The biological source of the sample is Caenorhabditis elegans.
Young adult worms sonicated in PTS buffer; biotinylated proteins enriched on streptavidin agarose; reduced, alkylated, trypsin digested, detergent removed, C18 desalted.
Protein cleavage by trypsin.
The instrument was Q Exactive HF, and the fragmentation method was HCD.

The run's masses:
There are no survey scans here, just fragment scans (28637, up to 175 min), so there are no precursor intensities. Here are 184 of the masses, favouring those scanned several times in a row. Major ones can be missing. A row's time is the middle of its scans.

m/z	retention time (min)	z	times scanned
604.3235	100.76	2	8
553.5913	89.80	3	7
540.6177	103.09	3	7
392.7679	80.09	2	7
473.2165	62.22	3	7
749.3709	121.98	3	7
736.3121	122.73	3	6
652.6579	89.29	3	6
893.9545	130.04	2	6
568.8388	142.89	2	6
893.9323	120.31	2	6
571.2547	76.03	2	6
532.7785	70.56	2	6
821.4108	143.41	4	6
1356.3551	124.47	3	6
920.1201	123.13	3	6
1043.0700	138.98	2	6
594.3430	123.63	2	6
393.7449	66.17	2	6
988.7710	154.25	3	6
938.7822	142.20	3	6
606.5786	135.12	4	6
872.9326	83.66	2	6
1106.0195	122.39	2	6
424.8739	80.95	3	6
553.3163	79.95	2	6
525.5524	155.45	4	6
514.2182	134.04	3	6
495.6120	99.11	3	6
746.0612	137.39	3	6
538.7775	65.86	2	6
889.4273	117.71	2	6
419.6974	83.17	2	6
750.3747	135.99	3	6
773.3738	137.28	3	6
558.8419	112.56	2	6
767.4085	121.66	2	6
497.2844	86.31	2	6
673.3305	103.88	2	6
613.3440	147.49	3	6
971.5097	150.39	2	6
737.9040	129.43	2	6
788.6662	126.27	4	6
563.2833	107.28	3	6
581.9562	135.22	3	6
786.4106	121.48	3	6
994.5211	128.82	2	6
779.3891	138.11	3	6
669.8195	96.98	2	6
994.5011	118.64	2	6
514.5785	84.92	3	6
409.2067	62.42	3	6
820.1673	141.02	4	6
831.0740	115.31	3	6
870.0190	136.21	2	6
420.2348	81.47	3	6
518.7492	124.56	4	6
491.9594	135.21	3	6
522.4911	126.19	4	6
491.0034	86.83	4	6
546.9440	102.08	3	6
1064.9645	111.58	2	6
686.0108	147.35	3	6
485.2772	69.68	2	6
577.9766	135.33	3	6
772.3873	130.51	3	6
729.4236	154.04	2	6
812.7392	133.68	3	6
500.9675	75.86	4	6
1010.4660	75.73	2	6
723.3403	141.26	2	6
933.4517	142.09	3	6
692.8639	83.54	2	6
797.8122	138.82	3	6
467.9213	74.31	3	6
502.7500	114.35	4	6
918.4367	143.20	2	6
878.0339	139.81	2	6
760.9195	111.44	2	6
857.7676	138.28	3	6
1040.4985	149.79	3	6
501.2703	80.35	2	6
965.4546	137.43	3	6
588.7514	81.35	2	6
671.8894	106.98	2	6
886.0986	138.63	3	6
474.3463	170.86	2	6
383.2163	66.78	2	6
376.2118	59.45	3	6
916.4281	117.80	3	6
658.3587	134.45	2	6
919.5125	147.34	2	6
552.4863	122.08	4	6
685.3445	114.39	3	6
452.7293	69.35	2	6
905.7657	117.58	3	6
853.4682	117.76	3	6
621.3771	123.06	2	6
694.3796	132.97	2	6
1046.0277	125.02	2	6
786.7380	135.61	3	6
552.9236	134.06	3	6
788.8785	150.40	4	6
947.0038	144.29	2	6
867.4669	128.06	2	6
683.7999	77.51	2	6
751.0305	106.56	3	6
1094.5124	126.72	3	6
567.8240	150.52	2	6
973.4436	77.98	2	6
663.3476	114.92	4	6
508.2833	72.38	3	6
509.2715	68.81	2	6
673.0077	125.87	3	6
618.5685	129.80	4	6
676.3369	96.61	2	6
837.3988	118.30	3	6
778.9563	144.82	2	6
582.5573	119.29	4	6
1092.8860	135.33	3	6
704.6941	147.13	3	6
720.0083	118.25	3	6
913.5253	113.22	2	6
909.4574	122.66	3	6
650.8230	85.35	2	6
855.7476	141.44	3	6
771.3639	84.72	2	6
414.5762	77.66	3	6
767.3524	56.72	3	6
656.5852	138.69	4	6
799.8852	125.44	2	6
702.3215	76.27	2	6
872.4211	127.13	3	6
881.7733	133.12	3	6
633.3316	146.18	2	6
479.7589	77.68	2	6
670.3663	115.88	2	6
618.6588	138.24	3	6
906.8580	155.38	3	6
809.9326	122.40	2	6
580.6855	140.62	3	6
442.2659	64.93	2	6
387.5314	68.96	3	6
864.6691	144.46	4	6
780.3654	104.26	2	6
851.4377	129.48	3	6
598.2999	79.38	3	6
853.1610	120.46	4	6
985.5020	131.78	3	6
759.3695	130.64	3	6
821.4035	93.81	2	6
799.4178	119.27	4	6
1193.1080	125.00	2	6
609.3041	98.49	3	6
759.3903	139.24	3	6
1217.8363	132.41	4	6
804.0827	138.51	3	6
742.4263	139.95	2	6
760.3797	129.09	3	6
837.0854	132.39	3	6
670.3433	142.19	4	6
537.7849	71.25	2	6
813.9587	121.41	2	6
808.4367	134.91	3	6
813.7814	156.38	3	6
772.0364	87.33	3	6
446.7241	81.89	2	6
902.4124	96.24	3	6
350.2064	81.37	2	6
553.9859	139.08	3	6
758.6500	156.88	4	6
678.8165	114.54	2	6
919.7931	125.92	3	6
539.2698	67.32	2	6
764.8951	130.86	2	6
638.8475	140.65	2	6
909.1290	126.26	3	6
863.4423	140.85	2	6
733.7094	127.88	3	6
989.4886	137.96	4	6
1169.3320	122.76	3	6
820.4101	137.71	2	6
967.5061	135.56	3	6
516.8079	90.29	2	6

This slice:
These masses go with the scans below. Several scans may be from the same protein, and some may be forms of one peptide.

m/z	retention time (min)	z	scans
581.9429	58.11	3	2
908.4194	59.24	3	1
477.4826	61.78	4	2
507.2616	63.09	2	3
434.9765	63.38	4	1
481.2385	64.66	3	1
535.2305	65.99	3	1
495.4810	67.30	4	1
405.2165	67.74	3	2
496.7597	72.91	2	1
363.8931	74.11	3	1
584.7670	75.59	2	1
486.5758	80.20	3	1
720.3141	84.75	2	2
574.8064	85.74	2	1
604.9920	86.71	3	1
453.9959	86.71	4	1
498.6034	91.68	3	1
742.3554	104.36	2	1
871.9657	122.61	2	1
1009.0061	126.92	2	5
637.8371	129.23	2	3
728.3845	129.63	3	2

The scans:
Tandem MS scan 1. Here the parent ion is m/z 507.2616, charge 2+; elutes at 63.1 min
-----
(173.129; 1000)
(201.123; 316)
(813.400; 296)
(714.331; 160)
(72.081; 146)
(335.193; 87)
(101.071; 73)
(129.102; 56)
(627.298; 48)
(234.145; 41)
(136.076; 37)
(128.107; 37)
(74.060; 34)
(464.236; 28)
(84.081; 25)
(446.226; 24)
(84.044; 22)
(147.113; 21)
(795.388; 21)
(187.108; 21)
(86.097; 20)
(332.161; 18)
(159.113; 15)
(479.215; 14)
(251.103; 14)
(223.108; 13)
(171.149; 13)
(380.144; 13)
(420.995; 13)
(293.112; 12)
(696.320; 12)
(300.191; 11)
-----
Likeliest peptide: TVVSYETSK
Reliability: 0.99
Protein: F-ATPase gamma subunit (CELE_Y69A2AR.18, Q95XJ0)
Ion assignments: imm(V) (72.08) | a(1) (74.06) | imm(E-H2O) (84.04) | imm(K-NH3) (84.08) | y(1)-H2O (129.10) | imm(Y) (136.08) | y(1) (147.11) | int(VS-CO) (159.11) | a(2) (173.13) | int(VS) (187.11) | b(2) (201.12) | int(SY-CO) (223.11) | y(2) (234.15) | int(SY) (251.10) | int(YE) (293.11) | b(3) (300.19) | y(3) (335.19) | int(SYE) (380.14) | y(4)-H2O (446.23) | y(4) (464.24) | int(VSYE) (479.22) | y(5) (627.30) | y(6)-H2O (696.32) | y(6) (714.33) | y(7)-H2O (795.39) | y(7) (813.40)

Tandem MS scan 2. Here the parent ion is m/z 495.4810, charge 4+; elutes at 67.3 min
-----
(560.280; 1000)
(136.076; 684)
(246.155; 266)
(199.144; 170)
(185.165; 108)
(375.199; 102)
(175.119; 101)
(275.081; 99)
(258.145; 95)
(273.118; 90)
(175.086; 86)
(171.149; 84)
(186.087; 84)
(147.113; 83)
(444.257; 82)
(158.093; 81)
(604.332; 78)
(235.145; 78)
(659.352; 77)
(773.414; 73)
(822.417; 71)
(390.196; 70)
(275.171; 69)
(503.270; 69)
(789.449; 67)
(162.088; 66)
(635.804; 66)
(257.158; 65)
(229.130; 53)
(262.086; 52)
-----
Likeliest peptide: no peptide assigned

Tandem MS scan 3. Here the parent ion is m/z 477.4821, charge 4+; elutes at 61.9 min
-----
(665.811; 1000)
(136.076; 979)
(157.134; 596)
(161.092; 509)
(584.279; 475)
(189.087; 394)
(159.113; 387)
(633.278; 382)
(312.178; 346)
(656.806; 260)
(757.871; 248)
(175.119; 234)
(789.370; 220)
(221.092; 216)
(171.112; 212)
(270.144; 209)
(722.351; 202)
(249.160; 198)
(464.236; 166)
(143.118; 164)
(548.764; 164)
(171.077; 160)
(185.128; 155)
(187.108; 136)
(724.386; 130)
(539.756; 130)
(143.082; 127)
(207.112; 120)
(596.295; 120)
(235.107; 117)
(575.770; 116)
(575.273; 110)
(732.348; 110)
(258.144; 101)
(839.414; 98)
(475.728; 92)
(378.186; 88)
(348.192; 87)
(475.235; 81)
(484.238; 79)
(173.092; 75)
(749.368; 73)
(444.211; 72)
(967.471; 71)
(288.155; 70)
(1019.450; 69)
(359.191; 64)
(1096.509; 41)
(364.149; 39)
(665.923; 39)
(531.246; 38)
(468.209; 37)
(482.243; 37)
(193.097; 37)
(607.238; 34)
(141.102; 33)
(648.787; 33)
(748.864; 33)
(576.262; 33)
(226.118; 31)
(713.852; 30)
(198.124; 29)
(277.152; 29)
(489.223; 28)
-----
Likeliest peptide: not identified

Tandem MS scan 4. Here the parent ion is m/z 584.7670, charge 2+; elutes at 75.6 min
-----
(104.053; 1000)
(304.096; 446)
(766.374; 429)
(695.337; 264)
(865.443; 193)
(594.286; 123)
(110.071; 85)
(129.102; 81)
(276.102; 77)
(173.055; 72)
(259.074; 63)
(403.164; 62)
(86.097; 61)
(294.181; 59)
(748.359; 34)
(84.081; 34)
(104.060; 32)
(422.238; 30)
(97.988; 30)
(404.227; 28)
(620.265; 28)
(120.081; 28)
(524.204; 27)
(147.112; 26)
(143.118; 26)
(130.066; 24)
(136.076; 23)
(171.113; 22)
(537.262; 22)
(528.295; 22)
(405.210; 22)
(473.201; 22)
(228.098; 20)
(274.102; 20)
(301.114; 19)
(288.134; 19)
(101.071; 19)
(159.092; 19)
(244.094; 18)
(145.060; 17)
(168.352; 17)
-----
Likeliest peptide: DGMVATGDQFK
Reliability: 0.99
Protein: Receptor-type tyrosine-protein phosphatase-like ida-1 (ida-1, G5EGJ5)
Ion assignments: imm(K-NH3) (84.08) | imm(Q) (101.07) | imm(M) (104.05) | imm(F) (120.08) | y(1)-H2O (129.10) | int(VA-CO) (143.12) | a(2) (145.06) | y(1) (147.11) | int(VA) (171.11) | b(2) (173.06) | int(DQ) (244.09) | int(TGD) (274.10) | a(3) (276.10) | y(2) (294.18) | int(GDQ) (301.11) | b(3) (304.10) | b(4) (403.16) | y(3)-H2O (404.23) | y(3)-NH3 (405.21) | y(3) (422.24) | y(4) (537.26) | y(5) (594.29) | y(6) (695.34) | y(7)-H2O (748.36) | y(7) (766.37) | y(8) (865.44)

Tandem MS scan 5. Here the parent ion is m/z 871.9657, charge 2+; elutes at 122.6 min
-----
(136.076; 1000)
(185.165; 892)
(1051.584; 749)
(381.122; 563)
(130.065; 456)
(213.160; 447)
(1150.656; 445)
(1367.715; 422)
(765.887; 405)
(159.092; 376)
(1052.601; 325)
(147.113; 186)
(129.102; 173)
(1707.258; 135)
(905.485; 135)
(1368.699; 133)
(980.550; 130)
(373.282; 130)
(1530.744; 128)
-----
Likeliest peptide: LVYGC[+57.0215]VAQEVNHLLK
Reliability: 0.99
Protein: Receptor-type tyrosine-protein phosphatase-like ida-1 (ida-1, G5EGJ5)
Ion assignments: y(1)-H2O (129.10) | imm(Y) (136.08) | y(1) (147.11) | a(2) (185.17) | b(2) (213.16) | y(3) (373.28) | int(YGC[+57.0215]) (381.12) | y(13)^2+ (765.89) | y(8) (980.55) | y(9) (1051.58) | y(10) (1150.66) | y(12) (1367.72)

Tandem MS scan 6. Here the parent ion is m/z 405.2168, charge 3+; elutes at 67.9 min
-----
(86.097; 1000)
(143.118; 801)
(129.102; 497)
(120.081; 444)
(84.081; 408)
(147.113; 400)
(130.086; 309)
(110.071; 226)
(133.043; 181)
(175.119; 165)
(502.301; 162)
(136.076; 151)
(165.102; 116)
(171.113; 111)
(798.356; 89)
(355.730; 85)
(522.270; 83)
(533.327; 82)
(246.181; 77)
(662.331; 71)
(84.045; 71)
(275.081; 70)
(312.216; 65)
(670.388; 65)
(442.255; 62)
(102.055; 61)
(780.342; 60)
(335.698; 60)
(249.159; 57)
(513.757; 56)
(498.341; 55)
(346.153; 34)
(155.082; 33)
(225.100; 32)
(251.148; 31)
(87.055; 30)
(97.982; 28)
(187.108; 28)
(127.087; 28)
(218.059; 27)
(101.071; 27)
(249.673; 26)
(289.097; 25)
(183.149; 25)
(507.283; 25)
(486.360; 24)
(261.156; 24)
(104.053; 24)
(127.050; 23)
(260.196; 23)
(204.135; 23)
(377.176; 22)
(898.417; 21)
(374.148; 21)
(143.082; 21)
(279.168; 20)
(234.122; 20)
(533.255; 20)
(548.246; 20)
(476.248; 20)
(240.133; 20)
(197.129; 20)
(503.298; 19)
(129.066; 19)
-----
Likeliest peptide: GLC[+57.0215]GGVHSSIVK
Reliability: 0.99
Protein: F-ATPase gamma subunit (CELE_Y69A2AR.18, Q95XJ0)
Ion assignments: imm(K-NH3) (84.08) | imm(L/I) (86.10) | imm(H) (110.07) | y(1)-H2O (129.10) | y(1)-NH3 (130.09) | imm(C(cam)) (133.04) | a(2) (143.12) | y(1) (147.11) | b(2) (171.11) | int(C[+57.0215]G) (218.06) | int(HS) (225.10) | y(2) (246.18) | int(C[+57.0215]GG) (275.08) | y(6)^2+ (335.70) | int(C[+57.0215]GGV) (374.15) | y(9)^2+ (442.26) | y(10)-NH3^2+ (513.76) | y(10)^2+ (522.27) | y(5) (533.33) | y(6) (670.39)

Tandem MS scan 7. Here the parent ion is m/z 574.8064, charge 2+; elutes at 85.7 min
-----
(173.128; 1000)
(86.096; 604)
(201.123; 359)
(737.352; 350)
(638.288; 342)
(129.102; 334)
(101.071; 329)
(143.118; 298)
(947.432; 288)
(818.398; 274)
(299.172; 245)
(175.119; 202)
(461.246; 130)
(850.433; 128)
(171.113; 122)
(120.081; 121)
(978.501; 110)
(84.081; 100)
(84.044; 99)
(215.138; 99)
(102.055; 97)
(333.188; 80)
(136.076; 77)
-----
Likeliest peptide: AVQIVSDNFR
Reliability: 0.99
Protein: NUP160 middle TPR domain-containing protein (npp-6, Q8T8M4)
Ion assignments: imm(Q-NH3) (84.04) | imm(L/I) (86.10) | imm(Q) (101.07) | imm(F) (120.08) | a(2) (143.12) | b(2) (171.11) | y(1) (175.12) | b(3) (299.17) | y(5) (638.29) | y(6) (737.35) | y(7) (850.43) | y(8) (978.50)

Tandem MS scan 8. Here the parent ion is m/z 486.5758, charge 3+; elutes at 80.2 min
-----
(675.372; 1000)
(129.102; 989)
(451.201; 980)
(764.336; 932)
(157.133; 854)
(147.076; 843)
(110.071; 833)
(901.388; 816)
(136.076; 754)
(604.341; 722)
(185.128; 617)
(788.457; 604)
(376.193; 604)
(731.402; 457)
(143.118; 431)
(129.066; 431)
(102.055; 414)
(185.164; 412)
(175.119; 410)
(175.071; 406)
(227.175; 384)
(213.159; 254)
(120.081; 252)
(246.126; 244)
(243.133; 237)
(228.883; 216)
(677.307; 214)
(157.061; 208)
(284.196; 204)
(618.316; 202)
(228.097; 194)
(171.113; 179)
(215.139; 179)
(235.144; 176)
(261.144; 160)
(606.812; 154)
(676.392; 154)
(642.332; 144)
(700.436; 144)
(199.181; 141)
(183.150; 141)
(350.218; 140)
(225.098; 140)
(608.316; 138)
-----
Likeliest peptide: SSAVLVHSWDGSGR
Reliability: 0.99
Protein: Receptor-type tyrosine-protein phosphatase-like ida-1 (ida-1, G5EGJ5)
Ion assignments: imm(H) (110.07) | a(2) (147.08) | b(2)-H2O (157.06) | b(2) (175.07) | y(1) (175.12) | b(3)-H2O (228.10) | int(AVL) (284.20) | int(LVH) (350.22) | y(4) (376.19) | y(8)^2+ (451.20) | y(11)^2+ (606.81) | y(12)^2+ (642.33) | y(6) (677.31) | y(7) (764.34) | y(8) (901.39)

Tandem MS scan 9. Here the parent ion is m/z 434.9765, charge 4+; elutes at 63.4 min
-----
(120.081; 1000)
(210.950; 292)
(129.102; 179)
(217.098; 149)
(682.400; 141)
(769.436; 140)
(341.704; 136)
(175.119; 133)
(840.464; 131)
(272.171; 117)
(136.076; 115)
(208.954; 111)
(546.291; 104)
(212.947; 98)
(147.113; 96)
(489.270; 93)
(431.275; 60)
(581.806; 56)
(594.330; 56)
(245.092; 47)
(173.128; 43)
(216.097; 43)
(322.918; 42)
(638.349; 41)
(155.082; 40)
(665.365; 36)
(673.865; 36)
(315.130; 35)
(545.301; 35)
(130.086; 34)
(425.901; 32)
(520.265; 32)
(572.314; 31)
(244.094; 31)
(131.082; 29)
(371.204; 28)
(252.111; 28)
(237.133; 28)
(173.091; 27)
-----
Likeliest peptide: FNEALANHASPGQKPR
Reliability: 0.99
Protein: SRP54-type proteins GTP-binding domain-containing protein (CELE_F38A1.8, G4RYA5)
Ion assignments: imm(F) (120.08) | int(PG) (155.08) | y(1) (175.12) | int(NE-CO) (216.10) | int(NE) (244.09) | b(2)-NH3 (245.09) | int(NH) (252.11) | y(2) (272.17) | int(NEA) (315.13) | y(6)^2+ (341.70) | y(12)^3+ (425.90) | y(9)^2+ (489.27) | y(10)^2+ (546.29) | y(11)^2+ (581.81) | y(12)^2+ (638.35) | y(6)-NH3 (665.37) | y(13)^2+ (673.87) | y(6) (682.40) | y(7) (769.44) | y(8) (840.46)

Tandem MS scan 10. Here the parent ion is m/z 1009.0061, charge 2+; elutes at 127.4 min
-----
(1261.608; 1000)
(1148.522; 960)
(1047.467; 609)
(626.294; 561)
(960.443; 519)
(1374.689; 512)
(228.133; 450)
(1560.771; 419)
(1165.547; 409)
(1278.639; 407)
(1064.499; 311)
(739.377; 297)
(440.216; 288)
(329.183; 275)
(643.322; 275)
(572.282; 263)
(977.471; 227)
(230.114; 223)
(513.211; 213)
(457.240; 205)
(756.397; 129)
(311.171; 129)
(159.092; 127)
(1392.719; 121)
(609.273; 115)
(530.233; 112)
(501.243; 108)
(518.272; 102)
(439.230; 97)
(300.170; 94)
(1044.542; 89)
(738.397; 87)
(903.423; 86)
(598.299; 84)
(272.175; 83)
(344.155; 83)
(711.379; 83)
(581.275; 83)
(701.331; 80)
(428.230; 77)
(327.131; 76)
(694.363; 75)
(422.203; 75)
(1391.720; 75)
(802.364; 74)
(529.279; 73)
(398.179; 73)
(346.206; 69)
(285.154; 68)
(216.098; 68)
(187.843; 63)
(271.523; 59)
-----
Likeliest peptide: unknown

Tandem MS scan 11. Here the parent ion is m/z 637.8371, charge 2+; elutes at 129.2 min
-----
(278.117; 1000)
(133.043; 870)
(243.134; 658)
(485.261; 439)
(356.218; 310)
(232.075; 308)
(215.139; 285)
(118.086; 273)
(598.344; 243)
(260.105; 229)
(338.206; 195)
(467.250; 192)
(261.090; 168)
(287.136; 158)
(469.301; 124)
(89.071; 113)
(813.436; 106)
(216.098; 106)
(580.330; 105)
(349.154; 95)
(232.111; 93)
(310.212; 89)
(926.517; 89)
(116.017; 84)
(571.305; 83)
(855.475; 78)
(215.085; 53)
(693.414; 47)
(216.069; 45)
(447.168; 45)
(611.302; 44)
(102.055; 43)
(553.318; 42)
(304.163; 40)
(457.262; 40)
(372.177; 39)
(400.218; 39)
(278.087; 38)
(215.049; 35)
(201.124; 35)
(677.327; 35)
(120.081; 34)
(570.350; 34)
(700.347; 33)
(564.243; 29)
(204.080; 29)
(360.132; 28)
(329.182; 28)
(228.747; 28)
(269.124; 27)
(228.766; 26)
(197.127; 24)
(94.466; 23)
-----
Likeliest peptide: ELIEIISGAAC[+57.0215]V
Reliability: 0.99
Protein: F-ATPase gamma subunit (CELE_Y69A2AR.18, Q95XJ0)
Ion assignments: a(1) (102.06) | y(1) (118.09) | imm(C(cam)) (133.04) | int(IS) (201.12) | int(AC[+57.0215]-CO) (204.08) | a(2) (215.14) | int(SGA) (216.10) | int(AC[+57.0215]) (232.08) | b(2) (243.13) | y(2)-H2O (260.11) | y(2) (278.12) | int(SGAA) (287.14) | int(ISGA) (329.18) | b(3)-H2O (338.21) | y(3) (349.15) | b(3) (356.22) | int(GAAC[+57.0215]) (360.13) | a(4) (457.26) | b(4)-H2O (467.25) | int(LIEI) (469.30) | b(4) (485.26) | y(6) (564.24) | a(5) (570.35) | b(5)-H2O (580.33) | b(5) (598.34) | y(7) (677.33) | b(6)-H2O (693.41) | b(8) (855.48) | b(9) (926.52)

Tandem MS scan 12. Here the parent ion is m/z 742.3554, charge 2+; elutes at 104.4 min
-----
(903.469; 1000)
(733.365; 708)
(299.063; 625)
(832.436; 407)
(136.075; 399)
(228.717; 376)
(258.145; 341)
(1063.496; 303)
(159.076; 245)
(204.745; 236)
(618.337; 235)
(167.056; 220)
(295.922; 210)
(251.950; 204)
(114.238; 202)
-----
Likeliest peptide: TGVYC[+57.0215]AVDVLC[+57.0215]AR
Reliability: 0.99
Protein: Receptor-type tyrosine-protein phosphatase-like ida-1 (ida-1, G5EGJ5)
Ion assignments: imm(Y) (136.08) | b(2) (159.08) | b(3) (258.15) | y(5) (618.34) | y(6) (733.37) | y(7) (832.44) | y(8) (903.47) | y(9) (1063.50)

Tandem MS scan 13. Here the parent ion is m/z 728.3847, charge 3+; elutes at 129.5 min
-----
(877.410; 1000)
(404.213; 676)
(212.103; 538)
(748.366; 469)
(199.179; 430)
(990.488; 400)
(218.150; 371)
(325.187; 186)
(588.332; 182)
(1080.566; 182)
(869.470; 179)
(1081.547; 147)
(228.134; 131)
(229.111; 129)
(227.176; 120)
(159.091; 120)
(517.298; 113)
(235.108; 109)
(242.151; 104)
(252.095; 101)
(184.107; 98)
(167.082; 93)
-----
Likeliest peptide: LLGAVQASEPNLIEC[+57.0215]AIGEAK
Reliability: 0.99
Protein: Putative stoned B-like protein (unc-41, P90761)
Ion assignments: int(PN-CO) (184.11) | a(2) (199.18) | int(PN) (212.10) | y(2) (218.15) | b(2) (227.18) | int(VQ) (228.13) | int(LGA) (242.15) | int(PNL) (325.19) | y(4) (404.21) | y(5) (517.30) | y(6) (588.33) | y(7) (748.37) | b(9) (869.47) | y(8) (877.41) | y(9) (990.49) | b(11) (1080.57)

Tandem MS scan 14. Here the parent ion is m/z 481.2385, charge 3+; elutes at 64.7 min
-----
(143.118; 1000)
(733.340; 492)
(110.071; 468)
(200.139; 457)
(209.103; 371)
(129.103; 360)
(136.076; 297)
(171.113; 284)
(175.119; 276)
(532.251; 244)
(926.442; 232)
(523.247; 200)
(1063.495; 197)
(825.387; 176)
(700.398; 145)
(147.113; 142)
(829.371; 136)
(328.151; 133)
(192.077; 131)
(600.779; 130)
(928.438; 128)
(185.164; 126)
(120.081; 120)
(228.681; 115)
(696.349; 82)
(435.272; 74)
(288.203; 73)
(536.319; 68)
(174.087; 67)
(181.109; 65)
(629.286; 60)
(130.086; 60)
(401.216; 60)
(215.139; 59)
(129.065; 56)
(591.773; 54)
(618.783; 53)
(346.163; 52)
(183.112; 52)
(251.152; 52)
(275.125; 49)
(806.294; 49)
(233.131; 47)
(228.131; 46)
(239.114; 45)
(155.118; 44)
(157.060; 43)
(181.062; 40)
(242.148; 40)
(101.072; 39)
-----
Likeliest peptide: AVAHHTEC[+57.0215]TFIR
Reliability: 0.99
Protein: 26S proteasome regulatory subunit 8 (rpt-6, Q9XTT9)
Ion assignments: imm(H) (110.07) | imm(F) (120.08) | a(2) (143.12) | b(2) (171.11) | y(1) (175.12) | int(AH-CO) (181.11) | int(AH) (209.10) | int(HT) (239.11) | b(3) (242.15) | int(HH) (275.13) | y(2) (288.20) | int(AHH) (346.16) | y(3) (435.27) | y(8)-H2O^2+ (523.25) | y(8)^2+ (532.25) | y(4) (536.32) | y(9)-H2O^2+ (591.77) | y(9)^2+ (600.78) | y(5) (696.35) | y(6) (825.39) | y(7) (926.44) | y(8) (1063.50)

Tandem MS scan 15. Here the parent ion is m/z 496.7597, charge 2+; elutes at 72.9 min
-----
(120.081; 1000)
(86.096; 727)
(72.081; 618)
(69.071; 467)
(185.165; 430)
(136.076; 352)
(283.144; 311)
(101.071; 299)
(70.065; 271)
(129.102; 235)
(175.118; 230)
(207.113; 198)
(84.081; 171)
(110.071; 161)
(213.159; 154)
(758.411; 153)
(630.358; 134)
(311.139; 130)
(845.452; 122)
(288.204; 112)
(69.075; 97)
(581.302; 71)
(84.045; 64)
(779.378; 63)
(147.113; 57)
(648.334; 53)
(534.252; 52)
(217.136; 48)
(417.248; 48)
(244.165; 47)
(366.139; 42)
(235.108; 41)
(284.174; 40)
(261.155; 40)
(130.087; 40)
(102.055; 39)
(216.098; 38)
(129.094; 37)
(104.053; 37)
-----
Likeliest peptide: FSQNVELR
Reliability: 0.99
Protein: NADAR domain-containing protein (C08E8.4, G5EFJ3)
Ion assignments: imm(V) (72.08) | imm(E-H2O) (84.05) | imm(L/I) (86.10) | imm(Q) (101.07) | imm(E) (102.06) | imm(F) (120.08) | y(1) (175.12) | a(2) (207.11) | int(SQ) (216.10) | b(2) (235.11) | y(2) (288.20) | y(3) (417.25) | y(5) (630.36) | y(6) (758.41) | y(7) (845.45)

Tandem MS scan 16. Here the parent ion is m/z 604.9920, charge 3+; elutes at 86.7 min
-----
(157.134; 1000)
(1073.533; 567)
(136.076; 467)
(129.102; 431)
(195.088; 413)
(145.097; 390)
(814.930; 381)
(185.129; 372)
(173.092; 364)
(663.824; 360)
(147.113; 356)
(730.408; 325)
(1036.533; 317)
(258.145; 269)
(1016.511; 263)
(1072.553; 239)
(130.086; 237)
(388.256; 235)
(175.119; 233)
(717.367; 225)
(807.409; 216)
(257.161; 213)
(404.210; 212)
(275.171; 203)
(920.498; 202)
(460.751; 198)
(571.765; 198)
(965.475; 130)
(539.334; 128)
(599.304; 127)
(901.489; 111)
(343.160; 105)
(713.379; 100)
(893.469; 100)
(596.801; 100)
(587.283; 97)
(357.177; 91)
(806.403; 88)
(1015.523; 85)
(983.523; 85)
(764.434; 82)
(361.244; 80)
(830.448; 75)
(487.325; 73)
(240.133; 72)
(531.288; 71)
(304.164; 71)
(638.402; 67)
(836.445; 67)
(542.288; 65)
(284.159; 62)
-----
Likeliest peptide: ALAHREELYNEVLQK
Reliability: 0.99
Protein: J domain-containing protein (dnj-16, C1P627)
Ion assignments: y(1)-H2O (129.10) | y(1)-NH3 (130.09) | imm(Y) (136.08) | y(1) (147.11) | a(2) (157.13) | b(2) (185.13) | y(2)-H2O (257.16) | y(2)-NH3 (258.15) | y(2) (275.17) | int(NEV) (343.16) | y(3) (388.26) | b(7)^2+ (404.21) | b(8)^2+ (460.75) | y(4) (487.33) | b(9)^2+ (542.29) | b(10)^2+ (599.30) | b(11)^2+ (663.82) | y(6)-NH3 (713.38) | y(6) (730.41) | y(13)-NH3^2+ (806.40) | b(7) (807.41) | y(13)^2+ (814.93) | y(7) (893.47) | b(8) (920.50)

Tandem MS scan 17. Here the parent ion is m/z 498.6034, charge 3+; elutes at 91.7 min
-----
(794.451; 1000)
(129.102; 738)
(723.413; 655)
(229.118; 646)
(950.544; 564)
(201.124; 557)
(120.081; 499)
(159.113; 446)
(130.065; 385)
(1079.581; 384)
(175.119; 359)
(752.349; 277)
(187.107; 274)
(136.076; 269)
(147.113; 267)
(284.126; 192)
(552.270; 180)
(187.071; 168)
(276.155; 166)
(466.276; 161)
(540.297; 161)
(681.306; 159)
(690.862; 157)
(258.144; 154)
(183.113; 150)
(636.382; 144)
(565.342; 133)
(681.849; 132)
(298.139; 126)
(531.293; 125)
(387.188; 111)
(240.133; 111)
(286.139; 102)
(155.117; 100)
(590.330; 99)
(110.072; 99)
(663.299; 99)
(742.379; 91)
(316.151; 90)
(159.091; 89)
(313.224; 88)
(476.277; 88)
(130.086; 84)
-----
Likeliest peptide: IDSVEGVASAVYKR
Reliability: 0.99
Protein: Receptor-type tyrosine-protein phosphatase-like ida-1 (ida-1, G5EGJ5)
Ion assignments: imm(Y) (136.08) | int(SV-CO) (159.11) | y(1) (175.12) | int(EG) (187.07) | int(SV) (187.11) | a(2) (201.12) | b(2) (229.12) | int(VAS-H2O) (240.13) | int(VAS) (258.14) | int(VEG) (286.14) | b(3)-H2O (298.14) | b(3) (316.15) | y(3) (466.28) | y(10)-H2O^2+ (531.29) | y(10)^2+ (540.30) | y(4) (565.34) | y(5) (636.38) | y(13)-H2O^2+ (681.85) | y(13)^2+ (690.86) | y(6) (723.41) | y(7) (794.45) | y(9) (950.54) | y(10) (1079.58)

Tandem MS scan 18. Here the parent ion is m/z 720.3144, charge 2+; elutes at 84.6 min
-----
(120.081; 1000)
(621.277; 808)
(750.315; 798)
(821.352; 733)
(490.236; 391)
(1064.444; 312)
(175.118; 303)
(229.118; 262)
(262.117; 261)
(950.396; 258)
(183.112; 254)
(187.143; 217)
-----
Likeliest peptide: IDFNEAEMGGSNR
Reliability: 0.99
Protein: Putative stoned B-like protein (unc-41, P90761)
Ion assignments: imm(F) (120.08) | y(1) (175.12) | b(2) (229.12) | int(FN) (262.12) | b(4) (490.24) | y(6) (621.28) | y(7) (750.32) | y(8) (821.35) | b(8) (950.40) | b(10) (1064.44)

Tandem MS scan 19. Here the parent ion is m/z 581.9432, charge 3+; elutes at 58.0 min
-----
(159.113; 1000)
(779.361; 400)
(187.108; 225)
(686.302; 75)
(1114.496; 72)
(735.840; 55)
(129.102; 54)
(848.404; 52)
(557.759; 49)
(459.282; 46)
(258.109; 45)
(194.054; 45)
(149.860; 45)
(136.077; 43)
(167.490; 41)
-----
Likeliest peptide: SVSVEQHEDSDRVEK
Reliability: 0.90
Protein: Putative stoned B-like protein (unc-41, P90761)
Ion assignments: y(1)-H2O (129.10) | a(2) (159.11) | b(2) (187.11) | int(EQ) (258.11) | y(9)^2+ (557.76) | y(11)^2+ (686.30) | y(12)^2+ (735.84) | y(13)^2+ (779.36) | y(7) (848.40) | y(9) (1114.50)

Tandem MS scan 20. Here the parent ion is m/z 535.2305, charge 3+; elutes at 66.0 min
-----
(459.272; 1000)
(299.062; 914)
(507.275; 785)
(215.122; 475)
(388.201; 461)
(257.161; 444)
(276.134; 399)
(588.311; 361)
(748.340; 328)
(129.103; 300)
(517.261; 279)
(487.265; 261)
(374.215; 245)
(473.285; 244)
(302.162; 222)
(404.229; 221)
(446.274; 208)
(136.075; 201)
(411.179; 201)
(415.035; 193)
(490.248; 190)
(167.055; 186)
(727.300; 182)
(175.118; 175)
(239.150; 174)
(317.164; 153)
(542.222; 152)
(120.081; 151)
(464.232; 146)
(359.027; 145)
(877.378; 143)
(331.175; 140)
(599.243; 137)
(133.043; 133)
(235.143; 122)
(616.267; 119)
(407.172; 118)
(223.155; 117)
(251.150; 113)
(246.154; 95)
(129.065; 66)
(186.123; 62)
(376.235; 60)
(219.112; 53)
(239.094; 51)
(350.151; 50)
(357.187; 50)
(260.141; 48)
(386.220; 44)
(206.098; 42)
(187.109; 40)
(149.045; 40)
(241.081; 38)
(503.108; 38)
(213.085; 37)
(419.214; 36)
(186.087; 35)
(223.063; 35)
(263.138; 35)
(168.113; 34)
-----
Likeliest peptide: HIC[+57.0215]MGQEC[+57.0215]DVQAR
Reliability: 0.99
Protein: J domain-containing protein (dnj-16, C1P627)
Ion assignments: imm(C(cam)) (133.04) | y(1) (175.12) | b(3)^2+ (206.10) | a(2) (223.16) | y(2) (246.15) | b(2) (251.15) | y(3)-NH3 (357.19) | y(3) (374.22) | b(3) (411.18) | y(4) (473.29) | b(4) (542.22) | y(5) (588.31) | b(5) (599.24) | b(6) (727.30) | y(6) (748.34) | y(7) (877.38)

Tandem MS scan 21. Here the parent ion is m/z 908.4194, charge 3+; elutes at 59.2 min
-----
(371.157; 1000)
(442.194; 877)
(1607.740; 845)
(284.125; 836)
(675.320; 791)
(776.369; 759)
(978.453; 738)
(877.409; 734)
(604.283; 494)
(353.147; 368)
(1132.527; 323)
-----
Likeliest peptide: [+42.0106]-ASTSAGQNSAAKPDTTNTTTTASNNNR
Reliability: 0.90
Protein: Isoform a of Serine/threonine-protein phosphatase 2B catalytic subunit (tax-6, Q0G819-2) (or a close relative)
Ion assignments: b(3)-H2O (284.13) | b(4)-H2O (371.16) | b(5)-H2O (442.19) | y(5) (604.28) | y(6) (675.32) | y(7) (776.37) | y(8) (877.41) | y(9) (978.45) | y(22)^2+ (1132.53) | y(15) (1607.74)

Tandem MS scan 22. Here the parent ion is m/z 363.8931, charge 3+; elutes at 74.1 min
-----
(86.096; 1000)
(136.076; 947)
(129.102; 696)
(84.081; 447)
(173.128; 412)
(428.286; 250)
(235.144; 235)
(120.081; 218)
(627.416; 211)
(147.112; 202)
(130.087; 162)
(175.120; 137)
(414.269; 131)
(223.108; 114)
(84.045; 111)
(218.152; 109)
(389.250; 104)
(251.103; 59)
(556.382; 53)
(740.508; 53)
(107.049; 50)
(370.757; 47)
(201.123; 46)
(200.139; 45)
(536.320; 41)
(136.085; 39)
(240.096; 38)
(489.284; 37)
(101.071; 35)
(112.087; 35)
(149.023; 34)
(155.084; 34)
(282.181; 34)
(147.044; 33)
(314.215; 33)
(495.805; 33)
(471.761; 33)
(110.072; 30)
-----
Likeliest peptide: VYSLAKPLAK
Reliability: 0.99
Protein: Pescadillo homolog (lpd-7, Q95Y89)
Ion assignments: imm(K-NH3) (84.08) | imm(L/I) (86.10) | y(1)-H2O (129.10) | y(1)-NH3 (130.09) | imm(Y) (136.08) | y(1) (147.11) | y(2)-H2O (200.14) | y(2)-NH3 (201.12) | y(2) (218.15) | int(YS-CO) (223.11) | a(2) (235.14) | int(YS) (251.10) | int(PLA) (282.18) | y(6)^2+ (314.22) | y(7)^2+ (370.76) | y(8)^2+ (414.27) | y(4) (428.29) | y(9)^2+ (495.81) | y(5) (556.38) | y(6) (627.42) | y(7) (740.51)

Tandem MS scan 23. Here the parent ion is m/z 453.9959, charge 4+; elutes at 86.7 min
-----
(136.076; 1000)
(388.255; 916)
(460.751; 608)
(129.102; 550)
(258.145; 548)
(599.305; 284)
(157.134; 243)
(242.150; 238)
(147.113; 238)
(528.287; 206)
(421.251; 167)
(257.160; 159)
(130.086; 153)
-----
Same neutral mass as scan 16, at another charge and at about the same time. Recurring here: scan 16's b(8)^2+, b(10)^2+, y(1) and y(3).
Likeliest peptide: ALAHREELYNEVLQK
Reliability: 0.90
Protein: J domain-containing protein (dnj-16, C1P627)
Ion assignments: y(1)-H2O (129.10) | y(1)-NH3 (130.09) | imm(Y) (136.08) | y(1) (147.11) | a(2) (157.13) | int(LQ) (242.15) | y(2)-H2O (257.16) | y(2)-NH3 (258.15) | y(3) (388.26) | b(8)^2+ (460.75) | b(10)^2+ (599.31)

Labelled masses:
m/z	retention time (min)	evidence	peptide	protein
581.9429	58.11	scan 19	SVSVEQHEDSDRVEK	unc-41
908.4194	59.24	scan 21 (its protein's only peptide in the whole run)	[+42.0106]-ASTSAGQNSAAKPDTTNTTTTASNNNR	tax-6 (or a close relative) (rests on one peptide)
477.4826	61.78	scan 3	unassigned	-
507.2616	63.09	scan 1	TVVSYETSK	F-ATPase gamma subunit (Q95XJ0)
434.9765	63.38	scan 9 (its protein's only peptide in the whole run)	FNEALANHASPGQKPR	SRP54-type proteins GTP-binding domain-containing protein (G4RYA5) (rests on one peptide)
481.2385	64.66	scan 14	AVAHHTEC[+57.0215]TFIR	rpt-6
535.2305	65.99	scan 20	HIC[+57.0215]MGQEC[+57.0215]DVQAR	dnj-16
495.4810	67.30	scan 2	unassigned	-
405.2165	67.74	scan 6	GLC[+57.0215]GGVHSSIVK	F-ATPase gamma subunit (Q95XJ0)
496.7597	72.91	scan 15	FSQNVELR	C08E8.4
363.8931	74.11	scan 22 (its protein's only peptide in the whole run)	VYSLAKPLAK	lpd-7 (rests on one peptide)
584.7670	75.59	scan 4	DGMVATGDQFK	ida-1
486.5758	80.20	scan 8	SSAVLVHSWDGSGR	ida-1
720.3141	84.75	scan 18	IDFNEAEMGGSNR	unc-41
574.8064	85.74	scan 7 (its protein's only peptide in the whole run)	AVQIVSDNFR	npp-6 (rests on one peptide)
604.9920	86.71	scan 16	ALAHREELYNEVLQK	dnj-16
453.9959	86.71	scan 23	ALAHREELYNEVLQK	dnj-16
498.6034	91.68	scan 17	IDSVEGVASAVYKR	ida-1
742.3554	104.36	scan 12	TGVYC[+57.0215]AVDVLC[+57.0215]AR	ida-1
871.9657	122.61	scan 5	LVYGC[+57.0215]VAQEVNHLLK	ida-1
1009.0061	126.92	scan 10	unassigned	-
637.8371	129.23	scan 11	ELIEIISGAAC[+57.0215]V	F-ATPase gamma subunit (Q95XJ0)
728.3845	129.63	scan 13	LLGAVQASEPNLIEC[+57.0215]AIGEAK	unc-41

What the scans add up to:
- Scans 1, 6 and 11: 3 peptides of F-ATPase gamma subunit (CELE_Y69A2AR.18, Q95XJ0). These scans cover residues 105-116, 194-202 and 288-299 of its 299 residues.
- Scans 4, 5, 8, 12 and 17: 5 peptides of Receptor-type tyrosine-protein phosphatase-like ida-1 (ida-1, G5EGJ5). These scans cover residues 352-365, 689-715 and 737-762 of its 767 residues.
- Scans 13, 18 and 19: 3 peptides of Putative stoned B-like protein (unc-41, P90761). These scans cover residues 1491-1511, 1577-1591 and 1654-1666 of its 1693 residues.
- Scans 16, 20 and 23: 2 peptides of J domain-containing protein (dnj-16, C1P627). These scans cover residues 147-159 and 358-372 of its 395 residues.